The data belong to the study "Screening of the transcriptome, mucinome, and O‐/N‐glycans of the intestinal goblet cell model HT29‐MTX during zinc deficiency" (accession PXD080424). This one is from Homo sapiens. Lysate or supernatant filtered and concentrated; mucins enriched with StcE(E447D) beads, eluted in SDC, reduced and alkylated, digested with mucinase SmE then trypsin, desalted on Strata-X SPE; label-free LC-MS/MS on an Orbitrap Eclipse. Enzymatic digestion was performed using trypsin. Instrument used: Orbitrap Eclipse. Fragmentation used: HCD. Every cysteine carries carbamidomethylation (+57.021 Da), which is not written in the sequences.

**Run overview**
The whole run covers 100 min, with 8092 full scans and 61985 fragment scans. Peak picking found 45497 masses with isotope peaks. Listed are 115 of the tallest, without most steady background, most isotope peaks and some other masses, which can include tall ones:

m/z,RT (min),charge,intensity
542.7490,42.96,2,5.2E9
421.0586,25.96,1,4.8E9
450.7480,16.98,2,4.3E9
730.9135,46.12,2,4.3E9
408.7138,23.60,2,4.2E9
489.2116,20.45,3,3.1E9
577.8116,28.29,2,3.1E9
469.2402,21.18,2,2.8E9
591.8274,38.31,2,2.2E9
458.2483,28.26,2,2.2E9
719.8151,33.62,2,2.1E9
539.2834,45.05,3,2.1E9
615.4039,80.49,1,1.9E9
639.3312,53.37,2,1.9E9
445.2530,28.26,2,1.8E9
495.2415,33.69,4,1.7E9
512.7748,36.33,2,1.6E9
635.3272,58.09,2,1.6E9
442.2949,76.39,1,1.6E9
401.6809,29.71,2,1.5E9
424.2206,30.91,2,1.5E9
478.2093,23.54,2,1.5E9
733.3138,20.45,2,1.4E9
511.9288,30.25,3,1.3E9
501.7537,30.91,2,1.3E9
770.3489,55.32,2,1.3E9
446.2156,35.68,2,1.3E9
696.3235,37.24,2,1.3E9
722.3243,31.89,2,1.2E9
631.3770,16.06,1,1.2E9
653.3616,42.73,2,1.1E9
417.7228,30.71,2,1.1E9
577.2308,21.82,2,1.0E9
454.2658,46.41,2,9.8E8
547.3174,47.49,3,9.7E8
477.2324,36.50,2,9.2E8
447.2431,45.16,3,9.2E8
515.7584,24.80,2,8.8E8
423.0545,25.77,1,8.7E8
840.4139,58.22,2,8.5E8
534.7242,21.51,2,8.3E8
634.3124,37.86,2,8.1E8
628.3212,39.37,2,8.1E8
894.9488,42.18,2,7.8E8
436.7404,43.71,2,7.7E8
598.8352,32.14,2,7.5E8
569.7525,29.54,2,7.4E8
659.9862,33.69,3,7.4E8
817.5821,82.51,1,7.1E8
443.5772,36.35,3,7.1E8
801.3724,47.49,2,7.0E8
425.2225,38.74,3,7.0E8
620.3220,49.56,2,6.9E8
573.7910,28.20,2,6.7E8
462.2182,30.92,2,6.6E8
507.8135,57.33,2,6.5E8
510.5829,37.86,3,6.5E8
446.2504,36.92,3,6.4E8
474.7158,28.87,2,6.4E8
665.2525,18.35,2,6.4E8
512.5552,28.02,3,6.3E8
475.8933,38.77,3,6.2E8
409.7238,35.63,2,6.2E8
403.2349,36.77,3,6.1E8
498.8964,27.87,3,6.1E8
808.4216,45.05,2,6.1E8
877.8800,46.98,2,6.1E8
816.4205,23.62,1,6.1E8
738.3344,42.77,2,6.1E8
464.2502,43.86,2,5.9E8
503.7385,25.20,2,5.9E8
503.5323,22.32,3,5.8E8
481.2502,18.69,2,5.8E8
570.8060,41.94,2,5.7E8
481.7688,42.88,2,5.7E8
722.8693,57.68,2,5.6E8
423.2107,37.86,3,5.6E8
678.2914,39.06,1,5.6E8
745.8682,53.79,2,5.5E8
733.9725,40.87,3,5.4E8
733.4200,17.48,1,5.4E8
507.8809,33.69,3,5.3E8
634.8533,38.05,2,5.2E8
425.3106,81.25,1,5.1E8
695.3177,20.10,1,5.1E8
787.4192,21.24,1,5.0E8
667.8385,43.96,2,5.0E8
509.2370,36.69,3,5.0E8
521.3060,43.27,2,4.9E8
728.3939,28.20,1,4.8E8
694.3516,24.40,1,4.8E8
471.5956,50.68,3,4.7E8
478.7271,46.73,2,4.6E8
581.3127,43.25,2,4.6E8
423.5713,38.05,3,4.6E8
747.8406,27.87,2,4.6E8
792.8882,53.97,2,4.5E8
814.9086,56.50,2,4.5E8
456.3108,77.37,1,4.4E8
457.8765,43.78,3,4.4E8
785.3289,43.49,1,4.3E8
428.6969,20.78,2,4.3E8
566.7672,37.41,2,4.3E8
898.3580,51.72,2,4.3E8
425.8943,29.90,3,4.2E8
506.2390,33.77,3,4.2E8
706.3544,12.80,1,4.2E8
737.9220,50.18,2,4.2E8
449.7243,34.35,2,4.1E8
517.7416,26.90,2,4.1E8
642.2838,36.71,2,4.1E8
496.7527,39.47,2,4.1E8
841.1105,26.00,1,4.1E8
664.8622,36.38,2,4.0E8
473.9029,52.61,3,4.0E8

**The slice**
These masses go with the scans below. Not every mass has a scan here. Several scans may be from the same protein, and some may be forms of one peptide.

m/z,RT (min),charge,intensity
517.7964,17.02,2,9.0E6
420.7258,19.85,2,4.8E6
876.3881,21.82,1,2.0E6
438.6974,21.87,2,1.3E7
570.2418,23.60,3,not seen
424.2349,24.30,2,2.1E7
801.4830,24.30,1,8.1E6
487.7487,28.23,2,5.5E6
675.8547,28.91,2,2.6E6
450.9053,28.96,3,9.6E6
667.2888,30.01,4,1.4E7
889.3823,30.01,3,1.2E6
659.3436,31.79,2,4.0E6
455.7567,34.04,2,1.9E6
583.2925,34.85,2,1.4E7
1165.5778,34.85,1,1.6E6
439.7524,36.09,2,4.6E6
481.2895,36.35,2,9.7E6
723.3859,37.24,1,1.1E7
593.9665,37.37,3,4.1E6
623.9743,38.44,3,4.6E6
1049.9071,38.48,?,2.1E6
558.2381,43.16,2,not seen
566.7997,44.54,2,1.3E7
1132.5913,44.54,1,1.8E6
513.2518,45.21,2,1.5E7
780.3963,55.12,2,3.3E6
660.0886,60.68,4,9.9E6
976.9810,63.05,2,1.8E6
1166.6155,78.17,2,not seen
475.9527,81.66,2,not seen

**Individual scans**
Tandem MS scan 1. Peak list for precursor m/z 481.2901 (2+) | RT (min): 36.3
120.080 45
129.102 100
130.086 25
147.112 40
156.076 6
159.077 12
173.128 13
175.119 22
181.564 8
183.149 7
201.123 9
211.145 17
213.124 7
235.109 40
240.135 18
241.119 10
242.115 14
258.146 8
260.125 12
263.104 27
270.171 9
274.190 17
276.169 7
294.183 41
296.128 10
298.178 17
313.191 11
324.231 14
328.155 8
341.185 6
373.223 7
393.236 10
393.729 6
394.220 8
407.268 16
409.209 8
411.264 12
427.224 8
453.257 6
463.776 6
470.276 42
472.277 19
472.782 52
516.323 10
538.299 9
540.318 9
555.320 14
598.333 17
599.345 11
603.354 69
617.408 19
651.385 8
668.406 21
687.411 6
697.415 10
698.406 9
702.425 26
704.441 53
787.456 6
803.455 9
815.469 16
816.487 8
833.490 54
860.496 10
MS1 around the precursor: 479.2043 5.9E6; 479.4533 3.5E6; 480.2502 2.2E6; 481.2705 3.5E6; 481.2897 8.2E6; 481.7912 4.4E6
Possible sequences:
- KESPLLFK | 0.99
Source protein: Moesin (MSN, P26038)
Peaks accounted for: 129.102 y1-H2O, 833.490 y7, 704.441 y6, 472.782 prec-NH3(2+), 120.080 immonium F, 294.183 y2, 147.112 y1, 130.086 y1-NH3, 668.406 b6, 617.408 y5, 240.135 b2-H2O, 298.178 int(SPL), 815.469 b7, 407.268 y3, 555.320 b5, 324.231 int(PLL), 411.264 int(SPLL), 241.119 b2-NH3, 538.299 b5-NH3, 258.146 b2, 427.224 int(ESPL), 328.155 b3-NH3, 651.385 b6-NH3, 687.411 y6-NH3
Another precursor seems to contribute: TGTVSLEVR (2+, m/z 481.27): 159.077 b2, 175.119 y1, 260.125 b3, 274.190 y2, 603.354 y5, 702.425 y6, 860.496 y8

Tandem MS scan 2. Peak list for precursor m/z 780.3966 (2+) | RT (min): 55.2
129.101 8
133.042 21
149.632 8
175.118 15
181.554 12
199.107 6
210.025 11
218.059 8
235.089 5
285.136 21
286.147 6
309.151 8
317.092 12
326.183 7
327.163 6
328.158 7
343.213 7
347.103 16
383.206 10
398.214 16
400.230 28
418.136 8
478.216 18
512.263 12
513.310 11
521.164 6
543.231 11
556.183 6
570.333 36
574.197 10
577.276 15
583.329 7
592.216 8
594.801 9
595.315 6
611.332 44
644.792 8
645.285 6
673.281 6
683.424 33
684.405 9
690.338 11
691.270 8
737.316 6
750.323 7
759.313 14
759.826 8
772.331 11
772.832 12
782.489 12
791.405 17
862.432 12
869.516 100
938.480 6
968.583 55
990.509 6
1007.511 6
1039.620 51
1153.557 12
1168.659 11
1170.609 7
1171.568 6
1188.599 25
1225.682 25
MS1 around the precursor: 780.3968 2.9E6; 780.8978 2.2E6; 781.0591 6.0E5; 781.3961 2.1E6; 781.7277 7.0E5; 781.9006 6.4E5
Possible sequences:
- SSCGEAVSVLGLGPAR | 0.99
Source protein: Receptor-type tyrosine-protein phosphatase H (PTPRH, Q9HD43)
Peaks accounted for: 869.516 y9, 968.583 y10, 1039.620 y11, 570.333 y6, 683.424 y7, 400.230 y4, 1225.682 y13, 133.042 immonium C(cam), 347.103 int(CGE), 175.118 y1, 317.092 b3-H2O, 782.489 y8, 1168.659 y12, 513.310 y5, 574.197 b6-H2O, 383.206 y4-NH3, 418.136 int(CGEA), 218.059 int(CG), 691.270 b7, 326.183 y3-NH3, 521.164 b5

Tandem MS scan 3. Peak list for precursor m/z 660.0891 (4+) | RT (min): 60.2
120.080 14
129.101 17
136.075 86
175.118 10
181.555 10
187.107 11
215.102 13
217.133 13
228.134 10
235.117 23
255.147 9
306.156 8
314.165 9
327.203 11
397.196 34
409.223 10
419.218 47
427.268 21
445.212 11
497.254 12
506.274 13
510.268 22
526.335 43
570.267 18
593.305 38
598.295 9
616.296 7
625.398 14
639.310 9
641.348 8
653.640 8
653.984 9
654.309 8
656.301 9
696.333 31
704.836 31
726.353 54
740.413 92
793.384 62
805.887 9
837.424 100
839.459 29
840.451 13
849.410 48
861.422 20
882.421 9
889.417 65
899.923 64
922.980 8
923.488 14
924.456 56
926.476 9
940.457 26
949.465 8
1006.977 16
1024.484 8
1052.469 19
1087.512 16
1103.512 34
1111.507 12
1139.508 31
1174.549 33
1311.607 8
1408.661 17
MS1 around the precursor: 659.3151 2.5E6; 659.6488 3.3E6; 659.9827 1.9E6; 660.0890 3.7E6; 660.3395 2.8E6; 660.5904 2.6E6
Possible sequences: no confident match

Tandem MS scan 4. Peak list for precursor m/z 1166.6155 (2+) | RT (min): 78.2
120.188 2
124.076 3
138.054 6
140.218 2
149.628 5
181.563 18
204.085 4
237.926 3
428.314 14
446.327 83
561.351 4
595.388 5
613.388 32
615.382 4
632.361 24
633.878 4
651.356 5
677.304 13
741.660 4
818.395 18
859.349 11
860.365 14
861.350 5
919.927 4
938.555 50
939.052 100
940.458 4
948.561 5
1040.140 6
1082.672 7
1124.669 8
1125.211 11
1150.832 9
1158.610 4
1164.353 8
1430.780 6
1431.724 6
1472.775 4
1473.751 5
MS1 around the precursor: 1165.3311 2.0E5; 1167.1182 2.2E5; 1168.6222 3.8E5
Possible sequences: unassigned

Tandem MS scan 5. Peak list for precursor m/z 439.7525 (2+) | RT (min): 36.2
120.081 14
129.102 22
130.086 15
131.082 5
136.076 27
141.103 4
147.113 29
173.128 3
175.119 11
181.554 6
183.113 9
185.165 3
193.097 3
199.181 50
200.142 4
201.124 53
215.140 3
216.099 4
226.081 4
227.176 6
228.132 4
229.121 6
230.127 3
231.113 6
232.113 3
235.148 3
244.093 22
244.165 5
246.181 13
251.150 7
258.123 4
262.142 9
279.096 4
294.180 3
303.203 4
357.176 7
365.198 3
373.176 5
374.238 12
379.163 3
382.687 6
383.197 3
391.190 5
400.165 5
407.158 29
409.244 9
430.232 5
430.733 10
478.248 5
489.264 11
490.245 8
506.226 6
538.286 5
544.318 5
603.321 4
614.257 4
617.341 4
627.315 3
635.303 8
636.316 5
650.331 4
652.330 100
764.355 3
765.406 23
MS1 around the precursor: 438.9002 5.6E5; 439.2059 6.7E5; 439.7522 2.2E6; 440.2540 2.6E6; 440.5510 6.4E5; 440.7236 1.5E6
Possible sequences:
- IIFDSVGK | 0.98
Source protein: Urocortin (UCN, P55089)
Peaks accounted for: 652.330 y6, 199.181 a2, 147.113 y1, 765.406 y7, 129.102 y1-H2O, 130.086 y1-NH3, 120.081 immonium F, 374.238 b3, 489.264 b4, 635.303 y6-NH3, 227.176 b2, 303.203 y3

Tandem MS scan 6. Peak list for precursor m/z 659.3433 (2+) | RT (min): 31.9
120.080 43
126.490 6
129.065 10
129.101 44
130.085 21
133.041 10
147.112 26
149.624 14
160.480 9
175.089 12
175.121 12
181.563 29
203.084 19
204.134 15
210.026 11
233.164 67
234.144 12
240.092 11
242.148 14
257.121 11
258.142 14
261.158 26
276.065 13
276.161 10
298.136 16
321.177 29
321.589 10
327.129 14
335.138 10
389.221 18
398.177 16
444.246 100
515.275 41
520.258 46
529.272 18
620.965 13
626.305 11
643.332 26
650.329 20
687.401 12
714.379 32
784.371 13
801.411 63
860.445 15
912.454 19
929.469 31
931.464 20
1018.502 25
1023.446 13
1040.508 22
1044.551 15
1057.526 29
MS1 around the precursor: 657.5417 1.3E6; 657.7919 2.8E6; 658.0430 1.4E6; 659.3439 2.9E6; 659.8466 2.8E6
Possible sequences:
- FLQQSAQAPAEK | 0.99
Source protein: Receptor-type tyrosine-protein phosphatase H (PTPRH, Q9HD43)
Peaks accounted for: 444.246 y4, 233.164 a2, 801.411 y8, 520.258 y10-H2O(2+), 129.101 y1-H2O, 120.080 immonium F, 515.275 y5, 714.379 y7, 929.469 y9, 1057.526 y10, 261.158 b2, 147.112 y1, 643.332 y6, 1040.508 y10-NH3, 130.085 y1-NH3, 650.329 prec-H2O(2+), 912.454 y9-NH3, 529.272 y10(2+), 389.221 b3, 258.142 y2-H2O, 242.148 int(LQ), 784.371 y8-NH3, 626.305 y6-NH3, 276.161 y2

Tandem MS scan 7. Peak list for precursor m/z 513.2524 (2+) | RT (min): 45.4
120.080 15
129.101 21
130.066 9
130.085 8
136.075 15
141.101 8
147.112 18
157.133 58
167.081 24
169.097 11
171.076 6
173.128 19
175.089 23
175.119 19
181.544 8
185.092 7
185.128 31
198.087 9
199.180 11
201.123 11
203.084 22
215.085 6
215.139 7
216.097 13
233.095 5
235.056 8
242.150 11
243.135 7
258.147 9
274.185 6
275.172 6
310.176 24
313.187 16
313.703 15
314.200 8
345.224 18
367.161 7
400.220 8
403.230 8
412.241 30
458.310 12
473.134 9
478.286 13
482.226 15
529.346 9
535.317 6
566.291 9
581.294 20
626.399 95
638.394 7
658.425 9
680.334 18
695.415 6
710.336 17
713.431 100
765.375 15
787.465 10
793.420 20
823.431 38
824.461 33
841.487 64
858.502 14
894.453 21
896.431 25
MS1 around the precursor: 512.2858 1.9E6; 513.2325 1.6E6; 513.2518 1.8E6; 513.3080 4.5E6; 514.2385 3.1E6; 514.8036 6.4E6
Possible sequences:
- MALEVGDYK | 0.99
Source protein: Cadherin-1 (CDH1, P12830)
Peaks accounted for: 823.431 y7, 310.176 y2, 175.089 a2, 203.084 b2, 894.453 y8, 129.101 y1-H2O, 581.294 y5, 147.112 y1, 710.336 y6, 136.075 immonium Y, 482.226 y4, 130.085 y1-NH3
Another precursor seems to contribute: ALQSPALGLR (2+, m/z 513.31): 175.119 y1, 185.128 b2, 313.187 b3, 345.224 y3, 400.220 b4, 458.310 y4, 529.346 y5, 626.399 y6, 713.431 y7, 841.487 y8

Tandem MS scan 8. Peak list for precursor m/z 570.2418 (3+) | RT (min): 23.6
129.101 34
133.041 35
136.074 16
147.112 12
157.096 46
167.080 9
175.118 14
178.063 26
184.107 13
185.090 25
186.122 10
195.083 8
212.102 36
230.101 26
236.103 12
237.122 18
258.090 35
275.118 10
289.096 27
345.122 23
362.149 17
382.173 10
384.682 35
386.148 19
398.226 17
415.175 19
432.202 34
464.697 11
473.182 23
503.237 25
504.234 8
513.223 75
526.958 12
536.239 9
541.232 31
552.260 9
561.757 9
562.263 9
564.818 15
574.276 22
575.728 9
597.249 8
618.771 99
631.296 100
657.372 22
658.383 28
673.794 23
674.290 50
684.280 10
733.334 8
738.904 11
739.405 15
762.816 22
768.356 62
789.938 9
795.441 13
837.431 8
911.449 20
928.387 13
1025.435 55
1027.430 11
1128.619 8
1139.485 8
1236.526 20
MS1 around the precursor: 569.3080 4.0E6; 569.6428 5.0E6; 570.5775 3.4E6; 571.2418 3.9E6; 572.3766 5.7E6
Possible sequences:
- SPCQPNPCHGAAPCR | 0.99
Source protein: Agrin (AGRN, O00468)
Peaks accounted for: 631.296 y6, 618.771 y11(2+), 513.223 y9(2+), 768.356 y7, 1025.435 y9, 674.290 y12-NH3(2+), 157.096 a2, 212.102 int(PN), 133.041 immonium C(cam), 384.682 y7(2+), 258.090 int(PC), 432.202 y3, 541.232 y14(3+), 289.096 int(CQ), 185.090 b2, 503.237 y4, 473.182 b4, 345.122 b3, 762.816 y13(2+), 574.276 y5, 1236.526 y11, 386.148 int(PCQ), 415.175 y3-NH3, 175.118 y1, 184.107 int(PN-CO), 928.387 y8, 464.697 y8(2+), 684.280 b6, 167.080 b2-H2O, 1139.485 y10

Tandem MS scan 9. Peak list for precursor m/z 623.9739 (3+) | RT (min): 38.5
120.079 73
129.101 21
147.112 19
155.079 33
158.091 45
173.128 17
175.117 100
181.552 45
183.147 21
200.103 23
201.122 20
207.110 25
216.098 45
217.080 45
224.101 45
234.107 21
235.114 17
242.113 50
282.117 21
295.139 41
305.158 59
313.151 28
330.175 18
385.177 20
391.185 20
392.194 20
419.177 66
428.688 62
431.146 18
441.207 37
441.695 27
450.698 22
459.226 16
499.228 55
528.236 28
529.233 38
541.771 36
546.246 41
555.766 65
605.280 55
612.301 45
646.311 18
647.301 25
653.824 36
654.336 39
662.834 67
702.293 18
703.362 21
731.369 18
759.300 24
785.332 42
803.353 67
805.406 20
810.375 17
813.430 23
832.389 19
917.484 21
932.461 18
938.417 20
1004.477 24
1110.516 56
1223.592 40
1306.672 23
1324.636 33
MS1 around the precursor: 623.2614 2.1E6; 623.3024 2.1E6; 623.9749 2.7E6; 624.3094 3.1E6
Possible sequences:
- SGHHPGETPPLITPGSAQS | 0.99
Source protein: FXYD domain-containing ion transport regulator 3 (FXYD3, Q14802)
Peaks accounted for: 662.834 b13(2+), 803.353 b8, 419.177 b4, 555.766 b11(2+), 1110.516 b11, 499.228 b10(2+), 242.113 int(PGS), 216.098 y2-H2O, 224.101 int(PGS-H2O), 612.301 b12(2+), 217.080 y2-NH3, 785.332 b8-H2O, 546.246 y6, 1223.592 b12, 529.233 y6-NH3, 441.207 int(PGSAQ), 653.824 b13-H2O(2+), 155.079 int(PG), 1324.636 b13, 313.151 int(PGSA), 528.236 y6-H2O, 441.695 b9-H2O(2+), 647.301 y7, 200.103 int(AQ), 1306.672 b13-H2O, 450.698 b9(2+), 282.117 b3, 234.107 y2, 702.293 b7

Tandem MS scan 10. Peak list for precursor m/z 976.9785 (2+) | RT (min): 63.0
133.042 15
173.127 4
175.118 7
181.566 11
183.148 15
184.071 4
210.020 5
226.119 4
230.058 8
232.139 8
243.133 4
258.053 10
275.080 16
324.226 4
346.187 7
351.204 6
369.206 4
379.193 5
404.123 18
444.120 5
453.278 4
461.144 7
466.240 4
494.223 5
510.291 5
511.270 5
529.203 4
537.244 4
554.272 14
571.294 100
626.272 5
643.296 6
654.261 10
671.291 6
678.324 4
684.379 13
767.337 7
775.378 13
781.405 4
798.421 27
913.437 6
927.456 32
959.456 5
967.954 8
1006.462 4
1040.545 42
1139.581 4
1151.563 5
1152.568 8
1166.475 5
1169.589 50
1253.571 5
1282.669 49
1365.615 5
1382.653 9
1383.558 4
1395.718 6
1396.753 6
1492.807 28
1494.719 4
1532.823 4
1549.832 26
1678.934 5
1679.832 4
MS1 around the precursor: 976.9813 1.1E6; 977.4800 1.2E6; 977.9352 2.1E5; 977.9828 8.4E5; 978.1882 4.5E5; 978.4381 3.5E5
Possible sequences:
- CNEGPILELENLPQNGR | 0.99
Source protein: Urokinase plasminogen activator surface receptor (PLAUR, Q03405)
Peaks accounted for: 571.294 y5, 1169.589 y10, 1282.669 y11, 1040.545 y9, 927.456 y8, 1492.807 y13, 798.421 y7, 1549.832 y14, 404.123 b3, 275.080 b2, 133.042 a1, 554.272 y5-NH3, 684.379 y6, 258.053 b2-NH3, 654.261 b6-NH3, 1382.653 b12, 1152.568 y10-NH3, 232.139 y2, 175.118 y1, 767.337 b7-NH3, 461.144 b4, 346.187 y3, 444.120 b4-NH3, 226.119 int(PQ), 324.226 int(PIL), 243.133 int(LE)

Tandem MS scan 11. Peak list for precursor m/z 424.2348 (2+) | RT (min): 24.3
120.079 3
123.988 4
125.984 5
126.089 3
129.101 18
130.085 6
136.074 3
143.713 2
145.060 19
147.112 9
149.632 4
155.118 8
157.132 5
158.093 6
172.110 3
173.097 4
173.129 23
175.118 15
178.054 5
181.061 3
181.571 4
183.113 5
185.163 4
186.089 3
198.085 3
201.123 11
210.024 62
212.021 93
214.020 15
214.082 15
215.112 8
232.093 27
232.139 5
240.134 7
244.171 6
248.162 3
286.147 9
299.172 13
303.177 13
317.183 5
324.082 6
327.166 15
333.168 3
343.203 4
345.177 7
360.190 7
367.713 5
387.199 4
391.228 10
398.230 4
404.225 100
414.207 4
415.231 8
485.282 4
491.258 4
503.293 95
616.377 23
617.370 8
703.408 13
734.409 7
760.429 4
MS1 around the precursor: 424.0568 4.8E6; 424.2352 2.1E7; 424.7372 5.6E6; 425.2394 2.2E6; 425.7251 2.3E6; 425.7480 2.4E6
Possible sequences:
- SGSLVTAGR | 0.99
Source protein: Protocadherin gamma-A7 (PCDHGA7, Q9Y5G6) (or a close relative)
Peaks accounted for: 404.225 y4, 503.293 y5, 232.093 b3, 616.377 y6, 173.129 int(SL-CO), 145.060 b2, 214.082 b3-H2O, 327.166 b4-H2O, 175.118 y1, 703.408 y7, 303.177 y3, 201.123 int(SL), 286.147 y3-NH3, 215.112 y2-NH3, 415.231 prec-H2O(2+), 345.177 b4, 158.093 y1-NH3, 232.139 y2, 317.183 a4, 183.113 int(SL-H2O), 387.199 y4-NH3, 485.282 y5-H2O, 760.429 y8, 343.203 y7-H2O(2+)

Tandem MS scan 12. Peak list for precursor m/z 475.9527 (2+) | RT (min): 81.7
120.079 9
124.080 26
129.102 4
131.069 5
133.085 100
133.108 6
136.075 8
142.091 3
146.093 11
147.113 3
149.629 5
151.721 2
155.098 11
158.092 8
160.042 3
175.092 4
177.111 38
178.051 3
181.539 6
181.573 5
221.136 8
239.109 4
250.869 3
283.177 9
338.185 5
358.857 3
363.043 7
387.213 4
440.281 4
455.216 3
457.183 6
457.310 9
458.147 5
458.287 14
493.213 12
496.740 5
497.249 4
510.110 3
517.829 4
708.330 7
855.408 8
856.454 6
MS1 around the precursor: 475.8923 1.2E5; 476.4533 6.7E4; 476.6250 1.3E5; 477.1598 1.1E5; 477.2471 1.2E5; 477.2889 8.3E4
Possible sequences: no peptide assigned

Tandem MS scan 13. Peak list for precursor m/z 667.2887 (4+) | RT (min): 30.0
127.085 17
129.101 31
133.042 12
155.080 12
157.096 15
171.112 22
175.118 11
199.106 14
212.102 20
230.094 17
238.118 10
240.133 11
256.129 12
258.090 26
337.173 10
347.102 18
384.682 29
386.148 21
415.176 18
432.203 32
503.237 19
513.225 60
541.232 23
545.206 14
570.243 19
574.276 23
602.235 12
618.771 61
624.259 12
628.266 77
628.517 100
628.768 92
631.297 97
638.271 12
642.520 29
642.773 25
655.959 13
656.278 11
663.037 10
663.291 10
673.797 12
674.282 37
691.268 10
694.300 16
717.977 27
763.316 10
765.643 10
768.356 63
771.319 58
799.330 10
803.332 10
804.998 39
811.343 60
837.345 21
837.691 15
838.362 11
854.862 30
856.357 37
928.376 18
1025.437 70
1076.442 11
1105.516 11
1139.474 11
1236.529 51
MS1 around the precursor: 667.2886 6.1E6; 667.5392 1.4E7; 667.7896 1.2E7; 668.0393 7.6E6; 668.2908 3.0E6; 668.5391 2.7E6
Compared with scan 8, this peptide measures about 957.42 Da heavier. Shared peaks include scan 8's y7(2+), y8, y9, y9(2+), y10, y11, y11(2+) and y14(3+).
Possible sequences:
- VGPTCADEKSPCQPNPCHGAAPCR | 0.99
Source protein: Agrin (AGRN, O00468)
Peaks accounted for: 628.517 y22(4+) 13C, 631.297 y6, 628.768 y22(4+) 13C2, 628.266 y22(4+), 1025.437 y9, 768.356 y7, 618.771 y11(2+), 811.343 y14(2+), 513.225 y9(2+), 771.319 y20(3+), 1236.529 y11, 804.998 y21(3+), 674.282 y12-NH3(2+), 856.357 y23(3+), 432.203 y3, 129.101 a2, 854.862 y15(2+), 642.520 y23(4+), 384.682 y7(2+), 717.977 y19(3+), 258.090 int(PC), 642.773 b12-H2O(2+), 541.232 y14(3+), 574.276 y5, 171.112 int(PT-CO), 386.148 int(PCQ), 837.345 y22(3+), 212.102 int(PN), 503.237 y4, 570.243 y10(2+), 928.376 y8, 347.102 int(CAD), 415.176 y3-NH3, 230.094 int(PC-CO), 127.085 int(GP-CO), 694.300 y18(3+), 157.096 b2, 199.106 int(PT), 545.206 int(PTCAD), 655.959 y17(3+), 155.080 int(GP), 256.129 int(GPT), 133.042 immonium C(cam), 1076.442 y19(2+), 240.133 int(AAP), 175.118 y1, 1139.474 y10, 663.037 prec-NH3(4+), 663.291 prec-NH3(4+) 13C, 238.118 int(GPT-H2O)

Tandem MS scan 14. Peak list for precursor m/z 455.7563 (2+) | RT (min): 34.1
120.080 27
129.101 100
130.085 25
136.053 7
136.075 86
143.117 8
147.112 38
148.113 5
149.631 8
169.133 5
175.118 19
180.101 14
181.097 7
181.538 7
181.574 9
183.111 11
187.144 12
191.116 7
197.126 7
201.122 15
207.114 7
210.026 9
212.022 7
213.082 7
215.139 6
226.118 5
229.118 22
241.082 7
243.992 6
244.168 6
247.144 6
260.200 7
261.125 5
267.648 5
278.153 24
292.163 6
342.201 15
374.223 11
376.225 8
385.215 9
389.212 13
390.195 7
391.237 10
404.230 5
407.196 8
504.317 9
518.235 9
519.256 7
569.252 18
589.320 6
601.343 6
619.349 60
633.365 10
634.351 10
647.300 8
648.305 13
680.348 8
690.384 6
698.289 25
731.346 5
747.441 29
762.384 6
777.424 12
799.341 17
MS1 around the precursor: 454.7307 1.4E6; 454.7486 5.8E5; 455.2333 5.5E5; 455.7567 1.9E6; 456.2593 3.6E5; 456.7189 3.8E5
Possible sequences:
- YKDLLMK | 0.99
Source protein: Rac GTPase-activating protein 1 (RACGAP1, Q9H0H5)
Peaks accounted for: 129.101 y1-H2O, 136.075 immonium Y, 619.349 y5, 147.112 y1, 747.441 y6, 130.085 y1-NH3, 278.153 y2, 342.201 int(DLL), 374.223 y6(2+), 391.237 y3, 633.365 b5, 504.317 y4, 407.196 b3, 292.163 b2, 601.343 y5-H2O, 261.125 y2-NH3

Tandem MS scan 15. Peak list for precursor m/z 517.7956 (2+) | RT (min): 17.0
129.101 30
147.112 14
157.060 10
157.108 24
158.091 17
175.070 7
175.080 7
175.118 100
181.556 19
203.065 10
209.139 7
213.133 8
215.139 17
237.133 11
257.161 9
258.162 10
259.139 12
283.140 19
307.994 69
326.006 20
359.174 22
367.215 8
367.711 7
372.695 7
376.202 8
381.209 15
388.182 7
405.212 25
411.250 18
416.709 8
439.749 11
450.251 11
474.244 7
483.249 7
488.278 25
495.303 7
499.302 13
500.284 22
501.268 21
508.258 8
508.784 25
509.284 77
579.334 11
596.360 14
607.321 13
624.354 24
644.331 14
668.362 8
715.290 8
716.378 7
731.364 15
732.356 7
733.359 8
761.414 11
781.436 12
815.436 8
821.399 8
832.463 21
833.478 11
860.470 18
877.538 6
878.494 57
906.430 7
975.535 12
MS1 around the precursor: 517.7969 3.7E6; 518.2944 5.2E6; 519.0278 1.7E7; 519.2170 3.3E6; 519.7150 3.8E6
Possible sequences:
- RPLQEHVR | 0.99
Source protein: Agrin (AGRN, O00468)
Peaks accounted for: 175.118 y1, 509.284 prec-NH3(2+), 878.494 y7, 508.784 prec-H2O(2+), 624.354 b5, 157.108 y1-H2O, 411.250 y3, 860.470 b7, 158.091 y1-NH3, 381.209 b6(2+), 596.360 a5, 607.321 b5-NH3, 781.436 y6, 237.133 b2-NH3, 761.414 b6, 439.749 y7(2+), 257.161 y2-NH3, 668.362 y5, 508.258 int(LQEH), 495.303 b4, 372.695 b6-NH3(2+)

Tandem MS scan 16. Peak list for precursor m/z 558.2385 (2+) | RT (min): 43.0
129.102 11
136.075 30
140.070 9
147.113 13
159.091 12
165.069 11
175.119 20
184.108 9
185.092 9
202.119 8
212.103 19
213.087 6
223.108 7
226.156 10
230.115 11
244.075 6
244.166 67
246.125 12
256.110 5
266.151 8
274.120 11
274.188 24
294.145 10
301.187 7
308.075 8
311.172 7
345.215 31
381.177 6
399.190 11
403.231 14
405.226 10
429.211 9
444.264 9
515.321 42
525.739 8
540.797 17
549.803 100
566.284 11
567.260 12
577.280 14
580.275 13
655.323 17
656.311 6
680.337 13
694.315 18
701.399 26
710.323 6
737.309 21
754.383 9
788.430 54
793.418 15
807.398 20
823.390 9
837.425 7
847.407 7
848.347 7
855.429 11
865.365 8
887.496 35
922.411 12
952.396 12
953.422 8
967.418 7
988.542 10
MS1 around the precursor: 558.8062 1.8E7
Possible sequences:
- YSQCGDVMR | 0.90
Source protein: Myosin light polypeptide 6 (MYL6, P60660) (or a close relative)
Peaks accounted for: 136.075 immonium Y, 737.309 y6, 175.119 y1, 577.280 y5, 952.396 y8, 405.226 y3, 865.365 y7, 848.347 y7-NH3, 223.108 a2

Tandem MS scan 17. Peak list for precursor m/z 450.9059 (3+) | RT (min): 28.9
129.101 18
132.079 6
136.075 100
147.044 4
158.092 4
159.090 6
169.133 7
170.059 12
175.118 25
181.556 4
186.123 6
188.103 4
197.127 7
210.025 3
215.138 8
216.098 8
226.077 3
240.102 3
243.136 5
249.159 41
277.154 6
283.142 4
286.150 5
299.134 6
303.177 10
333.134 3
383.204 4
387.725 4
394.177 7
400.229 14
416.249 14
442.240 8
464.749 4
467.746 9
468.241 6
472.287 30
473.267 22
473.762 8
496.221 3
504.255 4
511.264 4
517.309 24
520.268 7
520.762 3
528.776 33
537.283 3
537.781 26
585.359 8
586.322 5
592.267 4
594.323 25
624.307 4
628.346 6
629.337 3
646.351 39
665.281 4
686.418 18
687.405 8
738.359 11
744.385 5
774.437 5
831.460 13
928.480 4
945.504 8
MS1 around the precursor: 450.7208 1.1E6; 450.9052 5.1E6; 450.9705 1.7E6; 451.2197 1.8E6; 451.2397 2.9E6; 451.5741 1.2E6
Possible sequences:
- YLENGKETLQR | 0.99
Source protein: HLA class I histocompatibility antigen, A alpha chain (HLA-A, P04439) (or a close relative)
Peaks accounted for: 136.075 immonium Y, 249.159 a2, 646.351 y5, 528.776 y9-H2O(2+), 537.781 y9(2+), 175.118 y1, 594.323 y10(2+), 517.309 y4, 473.267 y8(2+), 831.460 y7, 303.177 y2, 945.504 y8, 215.138 int(TL), 197.127 int(TL-H2O), 186.123 int(GK), 277.154 b2, 628.346 y5-H2O, 774.437 y6, 286.150 y2-NH3, 158.092 y1-NH3, 464.749 y8-NH3(2+), 387.725 y6(2+), 928.480 y8-NH3

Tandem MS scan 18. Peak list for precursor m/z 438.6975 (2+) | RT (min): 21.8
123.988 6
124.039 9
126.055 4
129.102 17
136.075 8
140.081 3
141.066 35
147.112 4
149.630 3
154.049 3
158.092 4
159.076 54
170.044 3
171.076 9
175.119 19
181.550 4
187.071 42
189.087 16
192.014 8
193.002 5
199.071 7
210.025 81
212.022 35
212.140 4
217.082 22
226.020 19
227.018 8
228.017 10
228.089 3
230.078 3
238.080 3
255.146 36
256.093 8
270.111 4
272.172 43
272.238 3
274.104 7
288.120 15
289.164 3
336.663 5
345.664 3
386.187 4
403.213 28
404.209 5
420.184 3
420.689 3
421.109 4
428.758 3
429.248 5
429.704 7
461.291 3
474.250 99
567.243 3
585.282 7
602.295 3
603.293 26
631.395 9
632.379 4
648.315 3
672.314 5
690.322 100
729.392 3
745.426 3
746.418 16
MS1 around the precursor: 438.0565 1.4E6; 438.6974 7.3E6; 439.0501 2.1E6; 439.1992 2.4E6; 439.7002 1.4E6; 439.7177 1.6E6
Possible sequences:
- GESEAMPR | 0.99
Source protein: V-set and immunoglobulin domain-containing protein 1 (VSIG1, Q86XK7)
Peaks accounted for: 690.322 y6, 474.250 y4, 159.076 a2, 272.172 y2, 187.071 b2, 255.146 y2-NH3, 403.213 y3, 603.293 y5, 217.082 int(ES), 175.119 y1, 189.087 int(ES-CO), 288.120 int(SEA), 256.093 b3-H2O, 199.071 int(ES-H2O), 274.104 b3, 585.282 y5-H2O, 336.663 y6-H2O(2+), 672.314 y6-H2O, 158.092 y1-NH3, 386.187 y3-NH3, 270.111 int(SEA-H2O), 345.664 y6(2+)

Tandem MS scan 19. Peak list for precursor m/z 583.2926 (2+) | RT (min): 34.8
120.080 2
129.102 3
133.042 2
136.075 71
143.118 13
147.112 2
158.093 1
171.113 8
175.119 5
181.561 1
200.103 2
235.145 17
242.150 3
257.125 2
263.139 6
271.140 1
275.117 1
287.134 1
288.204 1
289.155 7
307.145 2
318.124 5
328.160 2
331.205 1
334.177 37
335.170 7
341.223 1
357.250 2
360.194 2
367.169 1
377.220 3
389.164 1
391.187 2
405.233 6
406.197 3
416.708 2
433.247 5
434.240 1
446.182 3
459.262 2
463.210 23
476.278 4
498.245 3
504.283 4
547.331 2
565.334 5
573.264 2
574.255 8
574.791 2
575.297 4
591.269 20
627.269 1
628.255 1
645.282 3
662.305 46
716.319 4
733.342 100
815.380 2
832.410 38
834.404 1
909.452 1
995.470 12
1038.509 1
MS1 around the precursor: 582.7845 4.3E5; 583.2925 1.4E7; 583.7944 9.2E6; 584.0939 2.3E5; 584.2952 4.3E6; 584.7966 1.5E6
Possible sequences:
- GLYVAAQGACR | 0.99
Source protein: Agrin (AGRN, O00468)
Peaks accounted for: 733.342 y7, 136.075 immonium Y, 662.305 y6, 832.410 y8, 334.177 b3, 463.210 y4, 591.269 y5, 235.145 int(YV-CO), 143.118 a2, 995.470 y9, 171.113 b2, 263.139 int(YV), 175.119 y1, 433.247 b4, 318.124 y2-NH3, 716.319 y7-NH3, 504.283 b5, 242.150 int(VAA), 446.182 y4-NH3, 498.245 y9(2+), 645.282 y6-NH3, 815.380 y8-NH3, 416.708 y8(2+), 257.125 int(AQG), 200.103 int(AQ), 328.160 int(AAQG), 133.042 immonium C(cam), 389.164 y3-NH3, 271.140 int(AAQ), 158.093 y1-NH3

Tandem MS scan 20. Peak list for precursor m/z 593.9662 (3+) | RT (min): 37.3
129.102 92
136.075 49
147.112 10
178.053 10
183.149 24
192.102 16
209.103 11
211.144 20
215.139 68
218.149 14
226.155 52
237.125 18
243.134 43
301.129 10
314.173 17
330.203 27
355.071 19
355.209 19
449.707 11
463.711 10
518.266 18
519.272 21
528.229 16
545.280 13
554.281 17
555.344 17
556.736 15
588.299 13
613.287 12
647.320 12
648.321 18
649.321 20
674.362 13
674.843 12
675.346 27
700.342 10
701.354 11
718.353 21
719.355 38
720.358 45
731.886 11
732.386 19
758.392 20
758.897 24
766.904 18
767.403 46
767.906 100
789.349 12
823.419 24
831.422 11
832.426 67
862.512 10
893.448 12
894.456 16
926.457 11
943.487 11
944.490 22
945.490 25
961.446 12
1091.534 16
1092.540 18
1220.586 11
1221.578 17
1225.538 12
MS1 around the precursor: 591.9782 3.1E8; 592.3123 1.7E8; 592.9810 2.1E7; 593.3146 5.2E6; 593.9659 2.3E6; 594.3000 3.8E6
Possible sequences:
- YTCHVQHEGLPKPLT | 0.65
Source protein: HLA class I histocompatibility antigen, A alpha chain (HLA-A, P04439) (or a close relative), if the peptide is right
Peaks accounted for: 215.139 y2-H2O, 136.075 immonium Y, 330.203 y3, 758.897 y13(2+) 13C, 758.392 y13(2+), 237.125 a2, 555.344 y5, 528.229 b8(2+), 556.736 b9(2+), 588.299 prec-NH3(3+), 789.349 b6, 1225.538 b10

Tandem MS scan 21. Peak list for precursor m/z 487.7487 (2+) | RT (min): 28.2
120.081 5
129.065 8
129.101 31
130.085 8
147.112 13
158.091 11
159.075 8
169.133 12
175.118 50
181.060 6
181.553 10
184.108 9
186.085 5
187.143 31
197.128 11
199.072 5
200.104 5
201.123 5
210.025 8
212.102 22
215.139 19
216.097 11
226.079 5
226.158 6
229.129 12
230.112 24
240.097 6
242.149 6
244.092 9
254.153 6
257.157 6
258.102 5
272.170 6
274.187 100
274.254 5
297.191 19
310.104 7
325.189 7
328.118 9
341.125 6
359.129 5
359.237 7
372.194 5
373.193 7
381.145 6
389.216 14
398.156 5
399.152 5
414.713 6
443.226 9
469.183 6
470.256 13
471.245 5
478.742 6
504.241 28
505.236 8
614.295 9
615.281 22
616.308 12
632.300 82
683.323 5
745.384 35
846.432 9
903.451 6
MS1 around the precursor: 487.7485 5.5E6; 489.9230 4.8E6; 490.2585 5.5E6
Possible sequences:
- AGTLQDDVR | 0.99
Source protein: Heparan sulfate glucosamine 3-O-sulfotransferase 1 (HS3ST1, O14792)
Peaks accounted for: 274.187 y2, 632.300 y5, 175.118 y1, 745.384 y6, 187.143 int(TL-CO), 504.241 y4, 230.112 b3, 212.102 b3-H2O, 215.139 int(TL), 389.216 y3, 158.091 y1-NH3, 197.128 int(TL-H2O), 216.097 int(QD-CO), 614.295 y5-H2O, 443.226 y8-H2O(2+), 244.092 int(QD), 846.432 y7, 159.075 int(GT), 129.065 b2, 373.193 y6(2+), 325.189 b4-H2O, 903.451 y8, 242.149 int(LQ), 478.742 prec-H2O(2+), 414.713 y7-H2O(2+), 257.157 y2-NH3

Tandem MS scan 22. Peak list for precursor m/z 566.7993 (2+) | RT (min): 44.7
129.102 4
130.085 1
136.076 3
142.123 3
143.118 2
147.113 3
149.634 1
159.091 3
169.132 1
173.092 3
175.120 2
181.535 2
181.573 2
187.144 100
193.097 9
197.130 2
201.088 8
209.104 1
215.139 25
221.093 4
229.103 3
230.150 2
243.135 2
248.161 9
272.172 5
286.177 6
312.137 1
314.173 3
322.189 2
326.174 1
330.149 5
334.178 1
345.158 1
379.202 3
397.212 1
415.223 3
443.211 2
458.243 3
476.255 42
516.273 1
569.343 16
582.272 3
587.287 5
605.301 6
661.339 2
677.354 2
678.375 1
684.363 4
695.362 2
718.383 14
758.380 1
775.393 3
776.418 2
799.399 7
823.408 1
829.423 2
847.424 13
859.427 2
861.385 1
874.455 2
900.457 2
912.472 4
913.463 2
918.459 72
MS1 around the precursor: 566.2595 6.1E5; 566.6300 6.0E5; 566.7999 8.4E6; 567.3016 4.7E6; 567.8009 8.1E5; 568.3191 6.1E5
Possible sequences:
- TIAELEPMTK | 0.99
Source protein: V-set and immunoglobulin domain-containing protein 1 (VSIG1, Q86XK7)
Peaks accounted for: 187.144 a2, 918.459 y8, 476.255 y4, 215.139 b2, 718.383 y6, 847.424 y7, 248.161 y2, 201.088 int(AE), 605.301 y5, 286.177 b3, 587.287 y5-H2O, 330.149 int(PMT), 129.102 y1-H2O, 458.243 y4-H2O, 314.173 int(IAE), 173.092 int(AE-CO), 379.202 y3, 415.223 b4, 147.113 y1, 243.135 int(EL), 230.150 y2-H2O, 900.457 y8-H2O, 197.130 b2-H2O, 312.137 int(PMT-H2O), 130.085 y1-NH3, 397.212 b4-H2O, 516.273 y9(2+)

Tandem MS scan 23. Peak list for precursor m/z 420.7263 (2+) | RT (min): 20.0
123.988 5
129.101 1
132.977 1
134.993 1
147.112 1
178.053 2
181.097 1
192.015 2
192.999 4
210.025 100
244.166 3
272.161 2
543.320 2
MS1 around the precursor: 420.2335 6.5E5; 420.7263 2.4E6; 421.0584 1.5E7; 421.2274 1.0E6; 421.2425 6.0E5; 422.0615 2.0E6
Possible sequences:
- EPAPTTPK | 0.90
Source protein: Proteoglycan 4 (PRG4, Q92954)
Peaks accounted for: 244.166 y2, 543.320 y5, 272.161 y5(2+), 129.101 y1-H2O, 147.112 y1

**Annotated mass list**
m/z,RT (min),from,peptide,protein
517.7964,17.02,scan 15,RPLQEHVR,AGRN
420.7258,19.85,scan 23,EPAPTTPK,PRG4
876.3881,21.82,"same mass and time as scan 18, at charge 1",GESEAMPR,VSIG1
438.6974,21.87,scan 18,GESEAMPR,VSIG1
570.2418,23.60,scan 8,SPCQPNPCHGAAPCR,AGRN
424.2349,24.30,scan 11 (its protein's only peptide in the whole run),SGSLVTAGR,PCDHGA7 (or a close relative) (rests on one peptide)
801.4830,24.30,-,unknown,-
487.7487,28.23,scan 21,AGTLQDDVR,HS3ST1
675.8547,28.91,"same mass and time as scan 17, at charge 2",YLENGKETLQR,HLA-A (or a close relative)
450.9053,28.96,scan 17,YLENGKETLQR,HLA-A (or a close relative)
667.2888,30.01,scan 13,VGPTCADEKSPCQPNPCHGAAPCR,AGRN
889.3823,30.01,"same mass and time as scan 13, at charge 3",VGPTCADEKSPCQPNPCHGAAPCR,AGRN
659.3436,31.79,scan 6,FLQQSAQAPAEK,PTPRH
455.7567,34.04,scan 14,YKDLLMK,RACGAP1
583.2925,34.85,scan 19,GLYVAAQGACR,AGRN
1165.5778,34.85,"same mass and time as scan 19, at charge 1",GLYVAAQGACR,AGRN
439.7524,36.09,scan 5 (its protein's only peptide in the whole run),IIFDSVGK,UCN (rests on one peptide)
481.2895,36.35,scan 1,KESPLLFK,MSN
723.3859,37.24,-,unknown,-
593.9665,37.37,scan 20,YTCHVQHEGLPKPLT (uncertain),"HLA-A (or a close relative), if the peptide is right"
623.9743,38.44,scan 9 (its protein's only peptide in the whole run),SGHHPGETPPLITPGSAQS,FXYD3 (rests on one peptide)
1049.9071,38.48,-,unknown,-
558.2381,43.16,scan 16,YSQCGDVMR,MYL6 (or a close relative)
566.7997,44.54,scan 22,TIAELEPMTK,VSIG1
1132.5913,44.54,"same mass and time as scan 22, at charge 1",TIAELEPMTK,VSIG1
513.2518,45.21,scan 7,MALEVGDYK,CDH1
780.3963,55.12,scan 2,SSCGEAVSVLGLGPAR,PTPRH
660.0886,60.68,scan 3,unknown,-
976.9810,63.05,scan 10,CNEGPILELENLPQNGR,PLAUR
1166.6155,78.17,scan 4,unknown,-
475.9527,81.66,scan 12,unknown,-

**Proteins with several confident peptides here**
- Scans 2 and 6: 2 peptides of Receptor-type tyrosine-protein phosphatase H (PTPRH, Q9HD43). These scans cover residues 710-725 and 1079-1090 of its 1115 residues.
- Scans 8, 13, 15 and 19: 4 peptides of Agrin (AGRN, O00468). These scans cover residues 741-751, 1239-1246 and 1581-1604 of its 2068 residues.
- Scans 18 and 22: 2 peptides of V-set and immunoglobulin domain-containing protein 1 (VSIG1, Q86XK7). These scans cover residues 272-281 and 286-293 of its 387 residues.